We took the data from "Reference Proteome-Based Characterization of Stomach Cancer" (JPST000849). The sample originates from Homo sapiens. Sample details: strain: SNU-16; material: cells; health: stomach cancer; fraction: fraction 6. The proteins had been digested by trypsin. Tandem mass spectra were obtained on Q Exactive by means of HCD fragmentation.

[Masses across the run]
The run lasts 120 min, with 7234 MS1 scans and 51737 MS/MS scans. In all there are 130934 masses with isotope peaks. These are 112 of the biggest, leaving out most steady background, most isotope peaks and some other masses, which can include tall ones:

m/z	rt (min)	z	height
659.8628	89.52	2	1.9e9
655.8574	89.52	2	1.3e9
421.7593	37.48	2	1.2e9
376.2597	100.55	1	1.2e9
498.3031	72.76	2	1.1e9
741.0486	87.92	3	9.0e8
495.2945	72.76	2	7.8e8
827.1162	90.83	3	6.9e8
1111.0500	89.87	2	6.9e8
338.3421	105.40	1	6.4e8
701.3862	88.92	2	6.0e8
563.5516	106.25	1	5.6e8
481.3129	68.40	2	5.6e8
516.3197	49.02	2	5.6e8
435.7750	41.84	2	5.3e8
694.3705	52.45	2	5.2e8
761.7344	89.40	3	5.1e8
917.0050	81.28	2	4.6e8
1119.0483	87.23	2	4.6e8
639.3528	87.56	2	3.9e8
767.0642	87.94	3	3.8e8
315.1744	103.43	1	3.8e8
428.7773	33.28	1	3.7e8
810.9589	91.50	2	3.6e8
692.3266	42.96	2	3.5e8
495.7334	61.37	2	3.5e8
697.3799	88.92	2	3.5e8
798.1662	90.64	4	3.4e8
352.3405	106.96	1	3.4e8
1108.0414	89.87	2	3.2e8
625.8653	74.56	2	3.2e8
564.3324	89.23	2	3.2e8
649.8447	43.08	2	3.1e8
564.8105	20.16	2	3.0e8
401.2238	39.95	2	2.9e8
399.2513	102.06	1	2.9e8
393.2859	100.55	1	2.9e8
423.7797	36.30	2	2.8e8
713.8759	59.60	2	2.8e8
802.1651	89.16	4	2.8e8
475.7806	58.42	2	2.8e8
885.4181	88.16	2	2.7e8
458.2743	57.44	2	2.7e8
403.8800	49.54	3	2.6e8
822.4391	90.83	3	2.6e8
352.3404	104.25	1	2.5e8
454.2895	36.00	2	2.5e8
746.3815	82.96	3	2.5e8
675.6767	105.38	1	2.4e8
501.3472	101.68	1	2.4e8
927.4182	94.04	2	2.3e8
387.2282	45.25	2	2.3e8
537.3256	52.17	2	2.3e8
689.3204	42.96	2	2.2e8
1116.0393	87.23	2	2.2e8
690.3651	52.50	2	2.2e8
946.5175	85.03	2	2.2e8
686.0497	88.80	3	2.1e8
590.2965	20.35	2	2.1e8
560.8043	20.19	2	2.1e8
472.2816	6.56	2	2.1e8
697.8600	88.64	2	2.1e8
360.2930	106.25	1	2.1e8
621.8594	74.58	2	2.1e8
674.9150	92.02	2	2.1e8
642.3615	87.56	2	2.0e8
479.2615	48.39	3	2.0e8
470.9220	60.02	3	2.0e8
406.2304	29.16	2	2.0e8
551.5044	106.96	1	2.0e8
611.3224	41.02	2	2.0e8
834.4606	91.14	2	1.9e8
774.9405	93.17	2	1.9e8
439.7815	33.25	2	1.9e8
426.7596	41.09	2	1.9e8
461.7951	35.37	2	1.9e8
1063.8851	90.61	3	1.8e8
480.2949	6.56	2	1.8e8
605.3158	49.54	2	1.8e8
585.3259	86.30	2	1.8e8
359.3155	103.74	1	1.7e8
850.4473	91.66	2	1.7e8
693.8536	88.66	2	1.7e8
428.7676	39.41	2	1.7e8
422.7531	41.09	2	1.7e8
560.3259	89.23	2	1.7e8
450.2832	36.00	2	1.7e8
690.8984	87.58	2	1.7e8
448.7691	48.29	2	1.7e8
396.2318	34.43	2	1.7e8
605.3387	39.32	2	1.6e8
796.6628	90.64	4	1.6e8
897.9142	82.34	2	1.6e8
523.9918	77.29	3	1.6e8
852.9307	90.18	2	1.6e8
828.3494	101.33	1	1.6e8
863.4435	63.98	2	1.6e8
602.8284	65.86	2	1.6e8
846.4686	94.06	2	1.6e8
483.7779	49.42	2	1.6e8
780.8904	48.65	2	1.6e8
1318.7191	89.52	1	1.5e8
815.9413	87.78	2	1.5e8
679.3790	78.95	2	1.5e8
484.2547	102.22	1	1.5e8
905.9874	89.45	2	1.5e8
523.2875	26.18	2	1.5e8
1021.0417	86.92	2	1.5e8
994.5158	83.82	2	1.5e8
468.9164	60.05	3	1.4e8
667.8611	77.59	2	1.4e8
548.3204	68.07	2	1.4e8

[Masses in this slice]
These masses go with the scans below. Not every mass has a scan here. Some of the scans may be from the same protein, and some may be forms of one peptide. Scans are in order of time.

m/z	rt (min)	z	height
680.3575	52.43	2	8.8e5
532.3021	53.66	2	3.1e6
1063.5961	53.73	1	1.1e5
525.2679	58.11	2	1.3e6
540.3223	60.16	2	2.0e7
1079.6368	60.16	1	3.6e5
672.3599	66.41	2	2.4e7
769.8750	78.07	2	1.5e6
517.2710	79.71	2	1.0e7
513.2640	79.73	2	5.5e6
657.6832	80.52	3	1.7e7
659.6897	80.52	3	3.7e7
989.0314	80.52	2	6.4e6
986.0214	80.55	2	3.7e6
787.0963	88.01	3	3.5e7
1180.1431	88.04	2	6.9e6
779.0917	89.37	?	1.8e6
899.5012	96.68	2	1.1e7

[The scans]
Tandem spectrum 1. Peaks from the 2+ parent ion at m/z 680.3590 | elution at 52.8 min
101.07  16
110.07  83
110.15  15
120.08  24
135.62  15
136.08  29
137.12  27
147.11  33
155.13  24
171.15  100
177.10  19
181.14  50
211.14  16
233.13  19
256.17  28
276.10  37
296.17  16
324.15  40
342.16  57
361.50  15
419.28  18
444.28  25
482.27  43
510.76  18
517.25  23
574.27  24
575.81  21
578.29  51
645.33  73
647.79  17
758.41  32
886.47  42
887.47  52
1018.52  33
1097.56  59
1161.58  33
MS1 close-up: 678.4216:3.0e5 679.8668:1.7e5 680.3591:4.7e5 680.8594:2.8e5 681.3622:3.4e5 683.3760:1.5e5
Suggested sequence: VVGAM[Oxidation]QLYSVDR[Label:13C(6)] (very strong, 99%)
Protein: Clathrin heavy chain 1 (CLTC, Q00610) (or a close relative)
Assignments: 101.07 is imm(Q), 136.08 is imm(Y), 171.15 is a2+, 181.14 is y1+, 256.17 is b3+, 276.10 is int GAM[Oxidation], 296.17 is y2+, 482.27 is y4+, 517.25 is y8++, 645.33 is y5+, 758.41 is y6+, 886.47 is y7+, 1161.58 is y10+

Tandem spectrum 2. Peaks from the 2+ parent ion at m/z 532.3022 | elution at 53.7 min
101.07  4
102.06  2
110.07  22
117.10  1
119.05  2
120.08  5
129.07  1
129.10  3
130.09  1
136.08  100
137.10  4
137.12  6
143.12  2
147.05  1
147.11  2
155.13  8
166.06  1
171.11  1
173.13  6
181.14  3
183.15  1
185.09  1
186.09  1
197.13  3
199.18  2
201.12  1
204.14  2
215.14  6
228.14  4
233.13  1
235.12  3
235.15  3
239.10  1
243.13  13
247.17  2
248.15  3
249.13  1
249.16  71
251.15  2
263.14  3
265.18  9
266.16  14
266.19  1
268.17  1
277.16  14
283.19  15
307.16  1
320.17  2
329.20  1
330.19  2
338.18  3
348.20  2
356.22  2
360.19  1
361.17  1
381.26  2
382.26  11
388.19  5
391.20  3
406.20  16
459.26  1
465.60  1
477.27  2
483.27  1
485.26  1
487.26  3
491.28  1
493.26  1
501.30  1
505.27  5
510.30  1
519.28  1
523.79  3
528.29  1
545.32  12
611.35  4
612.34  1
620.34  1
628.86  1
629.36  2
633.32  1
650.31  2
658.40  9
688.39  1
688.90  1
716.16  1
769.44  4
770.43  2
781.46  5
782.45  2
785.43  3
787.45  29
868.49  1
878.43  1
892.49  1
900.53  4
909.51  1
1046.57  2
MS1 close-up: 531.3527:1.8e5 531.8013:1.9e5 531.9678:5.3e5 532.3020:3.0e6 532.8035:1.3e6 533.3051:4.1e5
Suggested sequence: YIEIYVQK[Label:13C(6)15N(2)] (very strong, 99%)
Protein: Clathrin heavy chain 1 (CLTC, Q00610) (or a close relative)
Assignments: 101.07 is imm(Q), 102.06 is imm(E), 136.08 is imm(Y), 137.12 is y1-H2O+, 155.13 is y1+, 215.14 is int IE-CO, 228.14 is int VQ, 235.15 is int YV-CO, 243.13 is int IE, 249.16 is a2+, 263.14 is int YV, 265.18 is y2-H2O+, 266.16 is y2-NH3+, 277.16 is b2+, 283.19 is y2+, 356.22 is int IEI, 382.26 is y3+, 388.19 is b3-H2O+, 391.20 is int YVQ, 406.20 is b3+, 491.28 is a4+, 505.27 is int EIYV, 519.28 is b4+, 523.79 is prec-NH3++, 528.29 is y4-NH3+, 545.32 is y4+, 658.40 is y5+, 769.44 is y6-H2O+, 770.43 is y6-NH3+, 787.45 is y6+, 900.53 is y7+

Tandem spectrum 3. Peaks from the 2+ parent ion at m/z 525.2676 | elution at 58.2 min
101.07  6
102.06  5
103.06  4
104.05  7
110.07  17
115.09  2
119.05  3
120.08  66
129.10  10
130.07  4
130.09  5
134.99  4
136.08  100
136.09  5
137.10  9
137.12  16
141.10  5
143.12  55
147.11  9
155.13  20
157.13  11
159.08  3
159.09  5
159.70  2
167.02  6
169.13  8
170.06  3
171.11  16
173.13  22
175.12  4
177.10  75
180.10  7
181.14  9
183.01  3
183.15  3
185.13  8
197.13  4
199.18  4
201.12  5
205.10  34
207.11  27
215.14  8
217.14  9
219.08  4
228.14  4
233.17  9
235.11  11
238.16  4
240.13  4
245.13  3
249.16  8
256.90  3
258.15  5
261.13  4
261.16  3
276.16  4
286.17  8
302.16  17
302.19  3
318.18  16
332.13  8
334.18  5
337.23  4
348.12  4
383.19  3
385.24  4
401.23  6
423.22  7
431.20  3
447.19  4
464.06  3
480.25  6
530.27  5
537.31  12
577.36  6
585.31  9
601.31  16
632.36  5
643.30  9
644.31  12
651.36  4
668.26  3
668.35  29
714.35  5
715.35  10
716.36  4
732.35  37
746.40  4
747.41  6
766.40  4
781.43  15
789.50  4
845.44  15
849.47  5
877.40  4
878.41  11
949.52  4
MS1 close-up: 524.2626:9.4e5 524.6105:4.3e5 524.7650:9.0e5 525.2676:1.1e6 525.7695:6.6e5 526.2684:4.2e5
Suggested sequence: GFIMAEVM[Oxidation]K[Label:13C(6)15N(2)] (very strong, 99%)
Protein: Obg-like ATPase 1 (OLA1, Q9NTK5)
Assignments: 102.06 is imm(E), 104.05 is imm(M), 120.08 is imm(F), 137.12 is y1-H2O+, 155.13 is y1+, 177.10 is a2+, 205.10 is b2+, 238.16 is y2-CH4SO+, 302.16 is y2+, 318.18 is b3+, 332.13 is int MAE, 337.23 is y3-CH4SO+, 401.23 is y3+, 423.22 is y7++, 431.20 is int MAEV, 447.19 is int AEVM[Oxidation], 530.27 is y4+, 537.31 is y5-CH4SO+, 601.31 is y5+, 668.35 is y6-CH4SO+, 714.35 is y6-H2O+, 732.35 is y6+, 845.44 is y7+, 877.40 is b8-H2O+

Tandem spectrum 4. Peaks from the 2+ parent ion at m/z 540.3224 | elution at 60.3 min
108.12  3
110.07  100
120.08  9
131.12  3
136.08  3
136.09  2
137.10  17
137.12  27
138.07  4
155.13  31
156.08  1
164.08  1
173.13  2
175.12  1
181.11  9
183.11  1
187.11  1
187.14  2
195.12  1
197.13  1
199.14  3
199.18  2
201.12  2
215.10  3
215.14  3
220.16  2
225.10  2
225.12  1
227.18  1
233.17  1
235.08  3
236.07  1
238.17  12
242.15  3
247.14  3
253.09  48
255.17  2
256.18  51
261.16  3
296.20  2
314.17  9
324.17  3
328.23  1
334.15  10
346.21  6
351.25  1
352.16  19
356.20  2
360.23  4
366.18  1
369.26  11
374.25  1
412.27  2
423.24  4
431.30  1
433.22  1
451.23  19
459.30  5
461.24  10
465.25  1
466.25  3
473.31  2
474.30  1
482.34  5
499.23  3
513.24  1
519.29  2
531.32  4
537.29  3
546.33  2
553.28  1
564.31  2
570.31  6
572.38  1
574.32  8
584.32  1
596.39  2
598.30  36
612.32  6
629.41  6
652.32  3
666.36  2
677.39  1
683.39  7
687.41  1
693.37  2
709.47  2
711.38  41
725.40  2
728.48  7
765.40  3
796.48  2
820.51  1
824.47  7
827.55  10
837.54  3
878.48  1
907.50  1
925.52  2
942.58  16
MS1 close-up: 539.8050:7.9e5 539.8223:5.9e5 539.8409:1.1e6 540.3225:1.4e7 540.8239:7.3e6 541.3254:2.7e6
Suggested sequence: HDVVFLITK[Label:13C(6)15N(2)] (very strong, 99%)
Protein: Clathrin heavy chain 1 (CLTC, Q00610)
Assignments: 110.07 is imm(H), 120.08 is imm(F), 137.12 is y1-H2O+, 155.13 is y1+, 187.11 is int DV-CO, 187.14 is int IT-CO, 197.13 is int IT-H2O, 199.14 is int VV, 199.18 is int LI-CO, 215.10 is int DV, 215.14 is int IT, 225.10 is a2+, 227.18 is int LI, 233.17 is y4-NH3++, 235.08 is b2-H2O+, 238.17 is y2-H2O+, 247.14 is int VF, 253.09 is b2+, 256.18 is y2+, 261.16 is int FL, 314.17 is int DVV, 324.17 is a3+, 328.23 is int LIT, 334.15 is b3-H2O+, 346.21 is int VVF, 351.25 is y3-H2O+, 352.16 is b3+, 356.20 is b6++, 360.23 is int VFL, 369.26 is y3+, 374.25 is int FLI, 423.24 is a4+, 433.22 is b4-H2O+, 451.23 is b4+, 459.30 is int VVFL, 461.24 is int DVVF, 473.31 is int VFLI, 482.34 is y4+, 531.32 is prec-H2O++, 570.31 is a5+, 598.30 is b5+, 629.41 is y5+, 683.39 is a6+, 693.37 is b6-H2O+, 711.38 is b6+, 728.48 is y6+, 796.48 is a7+, 824.47 is b7+, 827.55 is y7+, 907.50 is b8-H2O+, 925.52 is b8+, 942.58 is y8+

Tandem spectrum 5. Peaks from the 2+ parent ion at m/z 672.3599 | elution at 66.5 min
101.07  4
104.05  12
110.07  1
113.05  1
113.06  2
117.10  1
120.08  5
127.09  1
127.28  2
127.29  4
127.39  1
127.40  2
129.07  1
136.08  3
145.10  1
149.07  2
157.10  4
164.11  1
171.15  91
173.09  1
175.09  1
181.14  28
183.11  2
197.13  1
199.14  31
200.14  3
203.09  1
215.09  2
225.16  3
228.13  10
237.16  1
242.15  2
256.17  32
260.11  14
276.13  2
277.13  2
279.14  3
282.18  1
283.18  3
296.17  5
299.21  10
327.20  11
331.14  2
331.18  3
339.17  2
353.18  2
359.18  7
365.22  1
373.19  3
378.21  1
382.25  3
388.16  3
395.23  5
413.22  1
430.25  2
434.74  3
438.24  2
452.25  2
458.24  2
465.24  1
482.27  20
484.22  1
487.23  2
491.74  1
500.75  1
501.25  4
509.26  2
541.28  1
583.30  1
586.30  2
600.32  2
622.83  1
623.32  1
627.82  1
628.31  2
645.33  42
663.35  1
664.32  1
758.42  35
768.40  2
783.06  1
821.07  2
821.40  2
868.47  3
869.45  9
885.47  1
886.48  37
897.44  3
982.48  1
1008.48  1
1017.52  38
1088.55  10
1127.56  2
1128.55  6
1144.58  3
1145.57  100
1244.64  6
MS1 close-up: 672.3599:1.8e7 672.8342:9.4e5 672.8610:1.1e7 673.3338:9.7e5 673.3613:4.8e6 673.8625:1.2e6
Compared with scan 1, the neutral mass is about 16.00 Da lighter. Recurring here: scan 1's b3+, y1+, y2+, y4+, y5+, y6+ and y7+. Moved by the same mass, divided by the ion's charge: that scan's y8++ to 509.26, y10+ to 1145.57.
Suggested sequence: VVGAMQLYSVDR[Label:13C(6)] (very strong, 99%)
Protein: Clathrin heavy chain 1 (CLTC, Q00610) (or a close relative)
Assignments: 101.07 is imm(Q), 104.05 is imm(M), 129.07 is int GA, 136.08 is imm(Y), 157.10 is int VG, 164.11 is y1-NH3+, 171.15 is a2+, 175.09 is int AM-CO, 181.14 is y1+, 199.14 is b2+, 203.09 is int AM, 228.13 is int VGA, 242.15 is int QL, 256.17 is b3+, 260.11 is int MQ, 279.14 is y2-NH3+, 296.17 is y2+, 299.21 is a4+, 327.20 is b4+, 331.14 is int AMQ, 359.18 is int VGAM, 373.19 is int MQL, 378.21 is y3-NH3+, 388.16 is int GAMQ, 395.23 is y3+, 430.25 is a5+, 434.74 is y7-H2O++, 458.24 is b5+, 465.24 is y4-NH3+, 482.27 is y4+, 500.75 is y8-NH3++, 509.26 is y8++, 586.30 is b6+, 622.83 is y11++, 623.32 is y11++ M+1, 628.31 is y5-NH3+, 645.33 is y5+, 663.35 is prec-H2O++, 758.42 is y6+, 868.47 is y7-H2O+, 869.45 is y7-NH3+, 886.48 is y7+, 1017.52 is y8+, 1088.55 is y9+, 1127.56 is y10-H2O+, 1128.55 is y10-NH3+, 1145.57 is y10+, 1244.64 is y11+

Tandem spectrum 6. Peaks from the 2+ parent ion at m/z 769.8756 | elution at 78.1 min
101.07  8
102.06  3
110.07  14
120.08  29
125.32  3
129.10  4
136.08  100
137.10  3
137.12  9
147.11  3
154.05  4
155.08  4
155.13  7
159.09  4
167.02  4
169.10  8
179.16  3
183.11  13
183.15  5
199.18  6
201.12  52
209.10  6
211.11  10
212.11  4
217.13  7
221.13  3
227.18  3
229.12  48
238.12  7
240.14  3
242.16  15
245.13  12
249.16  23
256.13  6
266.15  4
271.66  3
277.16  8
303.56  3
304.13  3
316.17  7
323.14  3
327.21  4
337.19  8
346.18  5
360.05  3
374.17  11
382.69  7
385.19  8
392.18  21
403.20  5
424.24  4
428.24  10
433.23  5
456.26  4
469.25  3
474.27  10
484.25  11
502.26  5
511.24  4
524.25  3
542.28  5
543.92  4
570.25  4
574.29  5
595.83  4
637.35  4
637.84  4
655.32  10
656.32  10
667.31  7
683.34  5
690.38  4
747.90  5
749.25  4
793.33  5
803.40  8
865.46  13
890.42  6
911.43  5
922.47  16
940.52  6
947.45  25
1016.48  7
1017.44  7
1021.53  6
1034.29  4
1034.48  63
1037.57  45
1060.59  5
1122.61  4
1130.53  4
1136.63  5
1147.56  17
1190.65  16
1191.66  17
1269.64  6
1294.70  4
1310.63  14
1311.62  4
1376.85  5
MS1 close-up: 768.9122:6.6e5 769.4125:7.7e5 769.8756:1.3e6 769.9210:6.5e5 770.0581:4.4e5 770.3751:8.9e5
Suggested sequence: EVYLSGSFNNWSK[Label:13C(6)15N(2)] (very strong, 99%)
Protein: 5'-AMP-activated protein kinase subunit beta-1 (PRKAB1, Q9Y478)
Assignments: 102.06 is a1+, 120.08 is imm(F), 136.08 is imm(Y), 137.12 is y1-H2O+, 155.13 is y1+, 159.09 is imm(W), 201.12 is a2+, 211.11 is b2-H2O+, 229.12 is b2+, 242.16 is y2+, 249.16 is int YL-CO, 277.16 is int YL, 374.17 is b3-H2O+, 392.18 is b3+, 428.24 is y3+, 542.28 is y4+, 574.29 is y10++, 656.32 is y5+, 803.40 is y6+, 890.42 is y7+, 947.45 is y8+, 1016.48 is y9-H2O+, 1017.44 is y9-NH3+, 1034.48 is y9+, 1130.53 is y10-NH3+, 1147.56 is y10+, 1310.63 is y11+

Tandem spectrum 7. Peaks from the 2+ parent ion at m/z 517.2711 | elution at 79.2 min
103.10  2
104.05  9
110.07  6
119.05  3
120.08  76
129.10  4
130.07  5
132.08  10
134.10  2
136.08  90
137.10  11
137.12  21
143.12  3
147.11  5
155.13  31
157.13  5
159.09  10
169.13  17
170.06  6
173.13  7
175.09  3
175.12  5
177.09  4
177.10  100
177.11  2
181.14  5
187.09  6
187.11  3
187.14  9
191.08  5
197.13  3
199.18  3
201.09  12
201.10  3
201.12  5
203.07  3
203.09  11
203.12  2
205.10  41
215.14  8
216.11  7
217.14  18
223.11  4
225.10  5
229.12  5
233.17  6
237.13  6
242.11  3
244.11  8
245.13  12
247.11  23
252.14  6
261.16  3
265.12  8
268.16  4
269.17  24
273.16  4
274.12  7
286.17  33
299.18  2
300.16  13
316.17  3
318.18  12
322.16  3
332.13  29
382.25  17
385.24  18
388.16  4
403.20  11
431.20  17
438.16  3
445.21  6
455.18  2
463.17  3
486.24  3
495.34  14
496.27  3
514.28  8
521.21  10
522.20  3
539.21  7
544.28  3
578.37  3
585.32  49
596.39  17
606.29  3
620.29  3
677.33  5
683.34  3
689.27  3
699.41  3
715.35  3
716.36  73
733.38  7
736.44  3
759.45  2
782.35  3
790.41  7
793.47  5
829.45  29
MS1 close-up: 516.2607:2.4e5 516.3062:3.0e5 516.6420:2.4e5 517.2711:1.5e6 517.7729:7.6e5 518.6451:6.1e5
Compared with scan 3, the neutral mass is about 15.99 Da lighter. Recurring here: that scan's b2+, b3+ and y1+. Shifted by that mass: that scan's y2+ to 286.17, y3+ to 385.24, y4+ to 514.28, y5+ to 585.32, y6+ to 716.36.
Suggested sequence: GFIMAEVMK[Label:13C(6)15N(2)] (very strong, 99%)
Protein: Obg-like ATPase 1 (OLA1, Q9NTK5)
Assignments: 104.05 is imm(M), 120.08 is imm(F), 137.12 is y1-H2O+, 155.13 is y1+, 175.09 is int MA-CO, 177.10 is a2+, 187.09 is b2-H2O+, 201.09 is int AE, 201.12 is int EV-CO, 203.09 is int MA, 205.10 is b2+, 217.14 is int IM-CO, 229.12 is int EV, 233.17 is int FI-CO, 245.13 is int IM, 261.16 is int FI, 268.16 is y2-H2O+, 286.17 is y2+, 300.16 is int AEV, 316.17 is int IMA, 318.18 is b3+, 332.13 is int MAE, 385.24 is y3+, 431.20 is int MAEV, 445.21 is int IMAE, 496.27 is y4-H2O+, 514.28 is y4+, 585.32 is y5+, 716.36 is y6+, 829.45 is y7+

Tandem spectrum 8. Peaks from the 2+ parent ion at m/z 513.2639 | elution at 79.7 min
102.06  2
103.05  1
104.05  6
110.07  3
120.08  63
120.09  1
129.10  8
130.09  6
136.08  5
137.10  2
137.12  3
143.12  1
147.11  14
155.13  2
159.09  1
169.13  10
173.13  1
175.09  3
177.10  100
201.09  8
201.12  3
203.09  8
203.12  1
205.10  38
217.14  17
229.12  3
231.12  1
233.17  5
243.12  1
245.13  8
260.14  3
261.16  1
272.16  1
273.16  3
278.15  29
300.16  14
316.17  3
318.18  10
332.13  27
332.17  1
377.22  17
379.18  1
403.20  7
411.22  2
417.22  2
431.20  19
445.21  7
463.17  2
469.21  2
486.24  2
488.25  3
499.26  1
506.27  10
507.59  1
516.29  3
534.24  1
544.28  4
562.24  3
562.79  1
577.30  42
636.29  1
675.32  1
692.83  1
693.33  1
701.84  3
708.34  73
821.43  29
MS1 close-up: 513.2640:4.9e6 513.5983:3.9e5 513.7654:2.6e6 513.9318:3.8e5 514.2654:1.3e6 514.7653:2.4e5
Against scan 7, this peptide measures about 8.01 Da lighter. The peaks in common include scan 7's b2+ and b3+. Shifted by that mass: that scan's y1+ to 147.11, y2+ to 278.15, y3+ to 377.22, y4+ to 506.27, y5+ to 577.30.
Suggested sequence: GFIMAEVMK (very strong, 99%)
Protein: Obg-like ATPase 1 (OLA1, Q9NTK5)
Assignments: 102.06 is imm(E), 104.05 is imm(M), 120.08 is imm(F), 129.10 is y1-H2O+, 130.09 is y1-NH3+, 147.11 is y1+, 175.09 is int MA-CO, 177.10 is a2+, 201.09 is int AE, 201.12 is int EV-CO, 203.09 is int MA, 203.12 is int VM-CO, 205.10 is b2+, 217.14 is int IM-CO, 229.12 is int EV, 231.12 is int VM, 233.17 is int FI-CO, 245.13 is int IM, 260.14 is y2-H2O+, 261.16 is int FI, 278.15 is y2+, 300.16 is int AEV, 316.17 is int IMA, 318.18 is b3+, 332.13 is int MAE, 377.22 is y3+, 411.22 is y7++, 431.20 is int MAEV, 445.21 is int IMAE, 488.25 is y4-H2O+, 506.27 is y4+, 577.30 is y5+, 708.34 is y6+, 821.43 is y7+

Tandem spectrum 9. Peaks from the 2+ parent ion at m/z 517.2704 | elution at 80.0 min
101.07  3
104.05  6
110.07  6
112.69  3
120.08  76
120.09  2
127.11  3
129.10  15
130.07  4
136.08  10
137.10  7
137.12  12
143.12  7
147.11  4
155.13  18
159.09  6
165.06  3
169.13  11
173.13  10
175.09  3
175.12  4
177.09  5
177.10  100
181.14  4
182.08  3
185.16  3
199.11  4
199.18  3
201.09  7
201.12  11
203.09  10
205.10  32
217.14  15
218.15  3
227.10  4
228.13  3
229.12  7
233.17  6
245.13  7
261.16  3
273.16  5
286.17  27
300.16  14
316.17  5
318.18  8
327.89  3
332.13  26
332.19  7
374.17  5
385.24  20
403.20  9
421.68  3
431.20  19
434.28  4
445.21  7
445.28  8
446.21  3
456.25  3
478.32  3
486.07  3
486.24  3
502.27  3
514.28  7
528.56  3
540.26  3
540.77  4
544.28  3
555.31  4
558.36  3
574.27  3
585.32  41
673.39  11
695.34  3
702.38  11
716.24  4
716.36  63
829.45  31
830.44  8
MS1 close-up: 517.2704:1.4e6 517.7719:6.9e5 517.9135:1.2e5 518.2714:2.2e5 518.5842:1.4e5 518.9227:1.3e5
The same precursor as scan 7. Shared peaks include scan 7's b3+, y1+, y2+, y3+, y4+, y5+, y6+ and y7+.
Suggested sequence: GFIMAEVMK[Label:13C(6)15N(2)] (very strong, 99%)
Protein: Obg-like ATPase 1 (OLA1, Q9NTK5)
Assignments: 104.05 is imm(M), 120.08 is imm(F), 137.12 is y1-H2O+, 155.13 is y1+, 175.09 is int MA-CO, 177.10 is a2+, 201.09 is int AE, 201.12 is int EV-CO, 203.09 is int MA, 205.10 is b2+, 217.14 is int IM-CO, 229.12 is int EV, 233.17 is int FI-CO, 245.13 is int IM, 261.16 is int FI, 286.17 is y2+, 300.16 is int AEV, 316.17 is int IMA, 318.18 is b3+, 332.13 is int MAE, 385.24 is y3+, 431.20 is int MAEV, 445.21 is int IMAE, 514.28 is y4+, 585.32 is y5+, 716.36 is y6+, 829.45 is y7+

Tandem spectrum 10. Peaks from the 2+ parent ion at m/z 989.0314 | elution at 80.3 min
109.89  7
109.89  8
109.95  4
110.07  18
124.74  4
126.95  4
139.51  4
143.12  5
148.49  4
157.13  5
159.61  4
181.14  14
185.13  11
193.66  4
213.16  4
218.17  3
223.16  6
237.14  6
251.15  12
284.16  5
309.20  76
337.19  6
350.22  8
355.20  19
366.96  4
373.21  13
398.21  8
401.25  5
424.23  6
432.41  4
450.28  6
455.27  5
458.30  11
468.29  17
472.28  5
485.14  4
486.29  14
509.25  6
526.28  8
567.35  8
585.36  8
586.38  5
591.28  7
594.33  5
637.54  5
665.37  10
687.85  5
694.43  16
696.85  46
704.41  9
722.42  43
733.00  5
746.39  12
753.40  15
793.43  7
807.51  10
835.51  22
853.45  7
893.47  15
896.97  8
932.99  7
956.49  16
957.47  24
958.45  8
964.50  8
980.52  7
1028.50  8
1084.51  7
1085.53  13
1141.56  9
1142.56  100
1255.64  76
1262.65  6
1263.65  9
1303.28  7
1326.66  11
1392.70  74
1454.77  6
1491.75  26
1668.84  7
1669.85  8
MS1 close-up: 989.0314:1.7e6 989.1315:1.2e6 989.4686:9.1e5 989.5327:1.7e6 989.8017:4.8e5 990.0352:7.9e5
Suggested sequence: LASTLVHLGEYQAAVDGAR[Label:13C(6)] (very strong, 99%)
Protein: Clathrin heavy chain 1 (CLTC, Q00610)
Assignments: 110.07 is imm(H), 157.13 is a2+, 181.14 is y1+, 185.13 is b2+, 213.16 is int LV, 223.16 is int HL-CO, 237.14 is int VH, 251.15 is int HL, 309.20 is y3+, 350.22 is int LVH, 355.20 is b4-H2O+, 373.21 is b4+, 424.23 is y4+, 468.29 is b5-H2O+, 486.29 is b5+, 567.35 is b6-H2O+, 585.36 is b6+, 594.33 is y6+, 665.37 is y7+, 687.85 is y13-H2O++, 694.43 is a7+, 696.85 is y13++, 704.41 is b7-H2O+, 722.42 is b7+, 746.39 is y14++, 793.43 is y8+, 807.51 is a8+, 835.51 is b8+, 853.45 is y16++, 896.97 is y17++, 956.49 is y9+, 980.52 is prec-NH3++, 1085.53 is y10+, 1142.56 is y11+, 1255.64 is y12+, 1392.70 is y13+, 1454.77 is b14+, 1491.75 is y14+, 1668.84 is b16+, 1669.85 is b16+ M+1

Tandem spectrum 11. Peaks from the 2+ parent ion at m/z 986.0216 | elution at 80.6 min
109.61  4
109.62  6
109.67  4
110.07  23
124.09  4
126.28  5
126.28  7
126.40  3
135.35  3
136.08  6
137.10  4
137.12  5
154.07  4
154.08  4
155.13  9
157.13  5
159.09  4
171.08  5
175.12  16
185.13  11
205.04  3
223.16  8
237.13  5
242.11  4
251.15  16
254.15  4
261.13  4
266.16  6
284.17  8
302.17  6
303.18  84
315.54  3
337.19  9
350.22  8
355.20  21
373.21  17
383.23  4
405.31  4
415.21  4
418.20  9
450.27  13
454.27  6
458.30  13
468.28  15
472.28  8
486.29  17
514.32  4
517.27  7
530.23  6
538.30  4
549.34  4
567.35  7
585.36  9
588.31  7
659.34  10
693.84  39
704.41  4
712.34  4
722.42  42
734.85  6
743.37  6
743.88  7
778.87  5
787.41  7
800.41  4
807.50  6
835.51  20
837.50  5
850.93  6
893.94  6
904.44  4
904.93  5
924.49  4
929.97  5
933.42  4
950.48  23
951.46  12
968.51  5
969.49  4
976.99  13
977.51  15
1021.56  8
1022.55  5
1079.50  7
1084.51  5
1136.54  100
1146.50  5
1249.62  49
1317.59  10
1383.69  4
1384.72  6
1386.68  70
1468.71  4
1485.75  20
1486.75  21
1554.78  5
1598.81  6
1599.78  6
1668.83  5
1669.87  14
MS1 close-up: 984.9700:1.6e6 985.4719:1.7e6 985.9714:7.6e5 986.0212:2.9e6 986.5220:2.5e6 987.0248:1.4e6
Compared with scan 10, this peptide measures about 6.02 Da lighter. Recurring here: scan 10's b2+, b4+, b5+, b6+, b7+ and b8+. Moved by the same mass: that scan's y1+ to 175.12, y3+ to 303.18, y4+ to 418.20, y6+ to 588.31, y7+ to 659.34.
Suggested sequence: LASTLVHLGEYQAAVDGAR (very strong, 99%)
Protein: Clathrin heavy chain 1 (CLTC, Q00610)
Assignments: 110.07 is imm(H), 136.08 is imm(Y), 157.13 is a2+, 175.12 is y1+, 185.13 is b2+, 223.16 is int HL-CO, 237.13 is int VH, 251.15 is int HL, 254.15 is b3-H2O+, 302.17 is int STL, 303.18 is y3+, 350.22 is int LVH, 355.20 is b4-H2O+, 373.21 is b4+, 418.20 is y4+, 458.30 is a5+, 468.28 is b5-H2O+, 486.29 is b5+, 517.27 is y5+, 567.35 is b6-H2O+, 585.36 is b6+, 588.31 is y6+, 659.34 is y7+, 693.84 is y13++, 704.41 is b7-H2O+, 722.42 is b7+, 743.37 is y14++, 743.88 is y14++ M+1, 787.41 is y8+, 807.50 is a8+, 835.51 is b8+, 893.94 is y17++, 950.48 is y9+, 977.51 is prec-NH3++, 1021.56 is b10+, 1079.50 is y10+, 1136.54 is y11+, 1249.62 is y12+, 1386.68 is y13+, 1468.71 is y14-NH3+, 1485.75 is y14+, 1486.75 is y14+ M+1, 1598.81 is y15+

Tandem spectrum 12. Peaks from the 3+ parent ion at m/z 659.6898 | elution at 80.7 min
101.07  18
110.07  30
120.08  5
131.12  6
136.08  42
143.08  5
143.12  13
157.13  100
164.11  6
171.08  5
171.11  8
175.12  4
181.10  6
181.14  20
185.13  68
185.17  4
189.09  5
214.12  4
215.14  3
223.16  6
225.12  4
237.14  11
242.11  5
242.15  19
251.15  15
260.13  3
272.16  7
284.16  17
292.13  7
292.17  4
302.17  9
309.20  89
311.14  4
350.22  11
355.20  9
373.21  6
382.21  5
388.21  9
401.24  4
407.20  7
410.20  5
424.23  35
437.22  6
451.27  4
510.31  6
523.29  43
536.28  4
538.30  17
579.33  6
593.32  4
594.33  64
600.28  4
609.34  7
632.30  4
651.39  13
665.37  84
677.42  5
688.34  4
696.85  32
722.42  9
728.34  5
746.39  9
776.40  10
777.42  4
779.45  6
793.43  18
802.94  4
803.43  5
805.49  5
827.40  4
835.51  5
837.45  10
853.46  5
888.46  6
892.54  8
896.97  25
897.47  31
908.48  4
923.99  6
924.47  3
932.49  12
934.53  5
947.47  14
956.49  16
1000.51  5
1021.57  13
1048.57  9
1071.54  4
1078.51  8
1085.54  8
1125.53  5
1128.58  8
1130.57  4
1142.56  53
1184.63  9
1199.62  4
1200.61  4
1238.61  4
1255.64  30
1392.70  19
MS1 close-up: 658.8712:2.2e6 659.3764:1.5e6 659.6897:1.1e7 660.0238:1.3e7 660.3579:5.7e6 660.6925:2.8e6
Same neutral mass as scan 10, in a different charge state and at about the same time. Shared peaks include that scan's y10+, y11+, y12+, y13+, y13++, y14++, y16++ and y17++.
Suggested sequence: LASTLVHLGEYQAAVDGAR[Label:13C(6)] (very strong, 99%)
Protein: Clathrin heavy chain 1 (CLTC, Q00610)
Assignments: 101.07 is imm(Q), 110.07 is imm(H), 136.08 is imm(Y), 143.08 is int AA, 143.12 is int LG-CO, 157.13 is a2+, 164.11 is y1-NH3+, 171.08 is int ST-H2O, 171.11 is int LG, 181.14 is y1+, 185.13 is b2+, 189.09 is int ST, 215.14 is int TL, 223.16 is int HL-CO, 237.14 is int VH, 242.11 is int AST-H2O, 242.15 is int AAV, 251.15 is int HL, 260.13 is int AST, 272.16 is b3+, 284.16 is int STL-H2O, 292.13 is int YQ, 302.17 is int STL, 309.20 is y3+, 350.22 is int LVH, 355.20 is b4-H2O+, 373.21 is b4+, 388.21 is y8-H2O++, 401.24 is int STLV, 407.20 is y4-NH3+, 424.23 is y4+, 437.22 is int HLGE, 451.27 is int TLVH, 523.29 is y5+, 594.33 is y6+, 665.37 is y7+, 688.34 is y13-NH3++, 696.85 is y13++, 722.42 is b7+, 746.39 is y14++, 776.40 is y8-NH3+, 777.42 is b15++, 793.43 is y8+, 835.51 is b8+, 853.46 is y16++, 888.46 is y17-NH3++, 896.97 is y17++, 897.47 is y17++ M+1, 932.49 is y18++, 956.49 is y9+, 1021.57 is b10+, 1085.54 is y10+, 1125.53 is y11-NH3+, 1142.56 is y11+, 1184.63 is b11+, 1238.61 is y12-NH3+, 1255.64 is y12+, 1392.70 is y13+

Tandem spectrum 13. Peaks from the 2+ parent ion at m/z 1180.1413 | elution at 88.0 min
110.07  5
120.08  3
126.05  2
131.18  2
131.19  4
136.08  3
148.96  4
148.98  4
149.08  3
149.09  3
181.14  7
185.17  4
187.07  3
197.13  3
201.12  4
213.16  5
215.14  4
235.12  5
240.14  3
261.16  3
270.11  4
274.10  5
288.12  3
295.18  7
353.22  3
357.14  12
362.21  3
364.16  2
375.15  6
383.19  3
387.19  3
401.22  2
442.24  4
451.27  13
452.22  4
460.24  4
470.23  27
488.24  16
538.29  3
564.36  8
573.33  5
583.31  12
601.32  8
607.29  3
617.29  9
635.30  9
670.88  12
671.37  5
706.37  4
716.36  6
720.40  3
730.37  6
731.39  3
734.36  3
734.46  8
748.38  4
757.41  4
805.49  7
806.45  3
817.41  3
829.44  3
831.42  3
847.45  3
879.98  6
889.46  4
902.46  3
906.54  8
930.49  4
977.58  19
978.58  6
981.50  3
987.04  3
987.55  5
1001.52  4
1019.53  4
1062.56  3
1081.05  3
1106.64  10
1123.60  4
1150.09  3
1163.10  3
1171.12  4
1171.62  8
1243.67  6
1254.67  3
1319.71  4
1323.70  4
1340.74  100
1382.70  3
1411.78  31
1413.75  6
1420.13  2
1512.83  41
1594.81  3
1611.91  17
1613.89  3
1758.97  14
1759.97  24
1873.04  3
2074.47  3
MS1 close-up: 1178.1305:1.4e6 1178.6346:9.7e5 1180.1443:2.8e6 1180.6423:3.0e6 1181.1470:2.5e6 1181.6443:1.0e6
Suggested sequence: ISGETIFVTAPHEATAGIIGVNR[Label:13C(6)] (very strong, 99%)
Protein: Clathrin heavy chain 1 (CLTC, Q00610)
Assignments: 110.07 is imm(H), 120.08 is imm(F), 181.14 is y1+, 187.07 is int GE, 197.13 is int TI-H2O, 201.12 is b2+, 215.14 is int TI, 235.12 is int PH, 240.14 is b3-H2O+, 261.16 is int IF, 270.11 is int GET-H2O, 274.10 is int SGE, 288.12 is int GET, 295.18 is y2+, 362.21 is int TIF, 364.16 is int PHE, 375.15 is int SGET, 387.19 is b4+, 451.27 is y4+, 460.24 is a5+, 470.23 is b5-H2O+, 488.24 is b5+, 564.36 is y5+, 573.33 is a6+, 583.31 is b6-H2O+, 601.32 is b6+, 670.88 is y13++, 720.40 is a7+, 730.37 is b7-H2O+, 734.46 is y7+, 748.38 is b7+, 805.49 is y8+, 806.45 is y16++, 829.44 is b8-H2O+, 847.45 is b8+, 879.98 is y17++, 889.46 is b18-H2O++, 906.54 is y9+, 930.49 is b9-H2O+, 977.58 is y10+, 987.04 is y19++, 987.55 is y19++ M+1, 1001.52 is b10-H2O+, 1019.53 is b10+, 1081.05 is b22-H2O++, 1106.64 is y11+, 1123.60 is y22++, 1171.12 is prec-H2O++, 1171.62 is prec-NH3++, 1243.67 is y12+, 1323.70 is y13-NH3+, 1340.74 is y13+, 1382.70 is b13+, 1411.78 is y14+, 1512.83 is y15+, 1611.91 is y16+, 1758.97 is y17+, 1759.97 is y17+ M+1

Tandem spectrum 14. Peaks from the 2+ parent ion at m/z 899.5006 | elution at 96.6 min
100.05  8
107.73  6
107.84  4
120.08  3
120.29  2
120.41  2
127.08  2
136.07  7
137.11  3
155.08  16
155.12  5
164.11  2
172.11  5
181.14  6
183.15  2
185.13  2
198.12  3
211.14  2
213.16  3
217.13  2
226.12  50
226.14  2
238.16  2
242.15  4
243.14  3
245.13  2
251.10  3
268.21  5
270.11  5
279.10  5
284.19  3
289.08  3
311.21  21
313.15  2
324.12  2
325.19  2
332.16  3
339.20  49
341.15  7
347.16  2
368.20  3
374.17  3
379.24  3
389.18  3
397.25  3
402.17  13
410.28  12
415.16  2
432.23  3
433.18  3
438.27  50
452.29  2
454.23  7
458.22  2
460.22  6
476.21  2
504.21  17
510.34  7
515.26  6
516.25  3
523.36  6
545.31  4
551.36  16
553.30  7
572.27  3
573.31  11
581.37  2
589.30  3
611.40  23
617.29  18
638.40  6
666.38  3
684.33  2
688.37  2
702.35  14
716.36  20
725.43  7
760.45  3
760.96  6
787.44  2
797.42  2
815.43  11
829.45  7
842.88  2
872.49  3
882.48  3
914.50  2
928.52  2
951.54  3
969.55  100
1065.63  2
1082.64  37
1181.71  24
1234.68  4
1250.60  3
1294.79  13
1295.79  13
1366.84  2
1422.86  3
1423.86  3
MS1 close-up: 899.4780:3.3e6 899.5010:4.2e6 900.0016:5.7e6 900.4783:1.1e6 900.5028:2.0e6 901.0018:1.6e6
Suggested sequence: YDPGALVIPFSGALELK[Label:13C(6)15N(2)] (very strong, 99%)
Protein: Obg-like ATPase 1 (OLA1, Q9NTK5)
Assignments: 120.08 is imm(F), 136.07 is imm(Y), 155.12 is y1+, 226.12 is int PGA, 242.15 is int GAL, 251.10 is a2+, 268.21 is y2+, 270.11 is int DPG, 279.10 is b2+, 332.16 is int PFS, 339.20 is int PGAL, 341.15 is int DPGA, 379.24 is y3-H2O+, 389.18 is int PFSG, 397.25 is y3+, 415.16 is b4-H2O+, 433.18 is b4+, 438.27 is int PGALV, 460.22 is int PFSGA, 476.21 is a5+, 504.21 is b5+, 510.34 is y4+, 551.36 is int PGALVI, 573.31 is int PFSGAL, 581.37 is y5+, 589.30 is a6+, 617.29 is b6+, 638.40 is y6+, 688.37 is a7+, 716.36 is b7+, 725.43 is y7+, 760.45 is y15++, 829.45 is b8+, 872.49 is y8+, 951.54 is y9-H2O+, 969.55 is y9+, 1082.64 is y10+, 1181.71 is y11+, 1294.79 is y12+, 1295.79 is y12+ M+1, 1422.86 is y14+, 1423.86 is y14+ M+1

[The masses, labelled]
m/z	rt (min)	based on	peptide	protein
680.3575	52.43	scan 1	VVGAM[Oxidation]QLYSVDR[Label:13C(6)]	CLTC (or a close relative)
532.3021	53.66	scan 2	YIEIYVQK[Label:13C(6)15N(2)]	CLTC (or a close relative)
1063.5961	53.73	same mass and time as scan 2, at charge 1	YIEIYVQK[Label:13C(6)15N(2)]	CLTC (or a close relative)
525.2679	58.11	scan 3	GFIMAEVM[Oxidation]K[Label:13C(6)15N(2)]	OLA1
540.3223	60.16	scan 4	HDVVFLITK[Label:13C(6)15N(2)]	CLTC
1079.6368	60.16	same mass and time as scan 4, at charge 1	HDVVFLITK[Label:13C(6)15N(2)]	CLTC
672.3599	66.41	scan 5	VVGAMQLYSVDR[Label:13C(6)]	CLTC (or a close relative)
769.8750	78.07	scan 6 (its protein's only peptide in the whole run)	EVYLSGSFNNWSK[Label:13C(6)15N(2)]	PRKAB1 (rests on one peptide)
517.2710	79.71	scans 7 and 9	GFIMAEVMK[Label:13C(6)15N(2)]	OLA1
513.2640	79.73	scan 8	GFIMAEVMK	OLA1
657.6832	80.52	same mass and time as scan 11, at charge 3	LASTLVHLGEYQAAVDGAR	CLTC
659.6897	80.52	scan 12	LASTLVHLGEYQAAVDGAR[Label:13C(6)]	CLTC
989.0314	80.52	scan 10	LASTLVHLGEYQAAVDGAR[Label:13C(6)]	CLTC
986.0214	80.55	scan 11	LASTLVHLGEYQAAVDGAR	CLTC
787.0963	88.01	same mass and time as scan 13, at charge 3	ISGETIFVTAPHEATAGIIGVNR[Label:13C(6)]	CLTC
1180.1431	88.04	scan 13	ISGETIFVTAPHEATAGIIGVNR[Label:13C(6)]	CLTC
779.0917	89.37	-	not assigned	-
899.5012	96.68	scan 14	YDPGALVIPFSGALELK[Label:13C(6)15N(2)]	OLA1

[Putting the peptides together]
- Scans 1, 2, 4, 5, 10, 11, 12 and 13: 5 peptides of Clathrin heavy chain 1 (CLTC, Q00610). These scans cover residues 177-188, 270-278, 298-320, 799-806 and 1227-1245 of its 1675 residues. 2 of the peptides could also come from a close relative.
- Scans 3, 7, 8, 9 and 14: 2 peptides of Obg-like ATPase 1 (OLA1, Q9NTK5). These scans cover residues 254-270 and 341-349 of its 396 residues.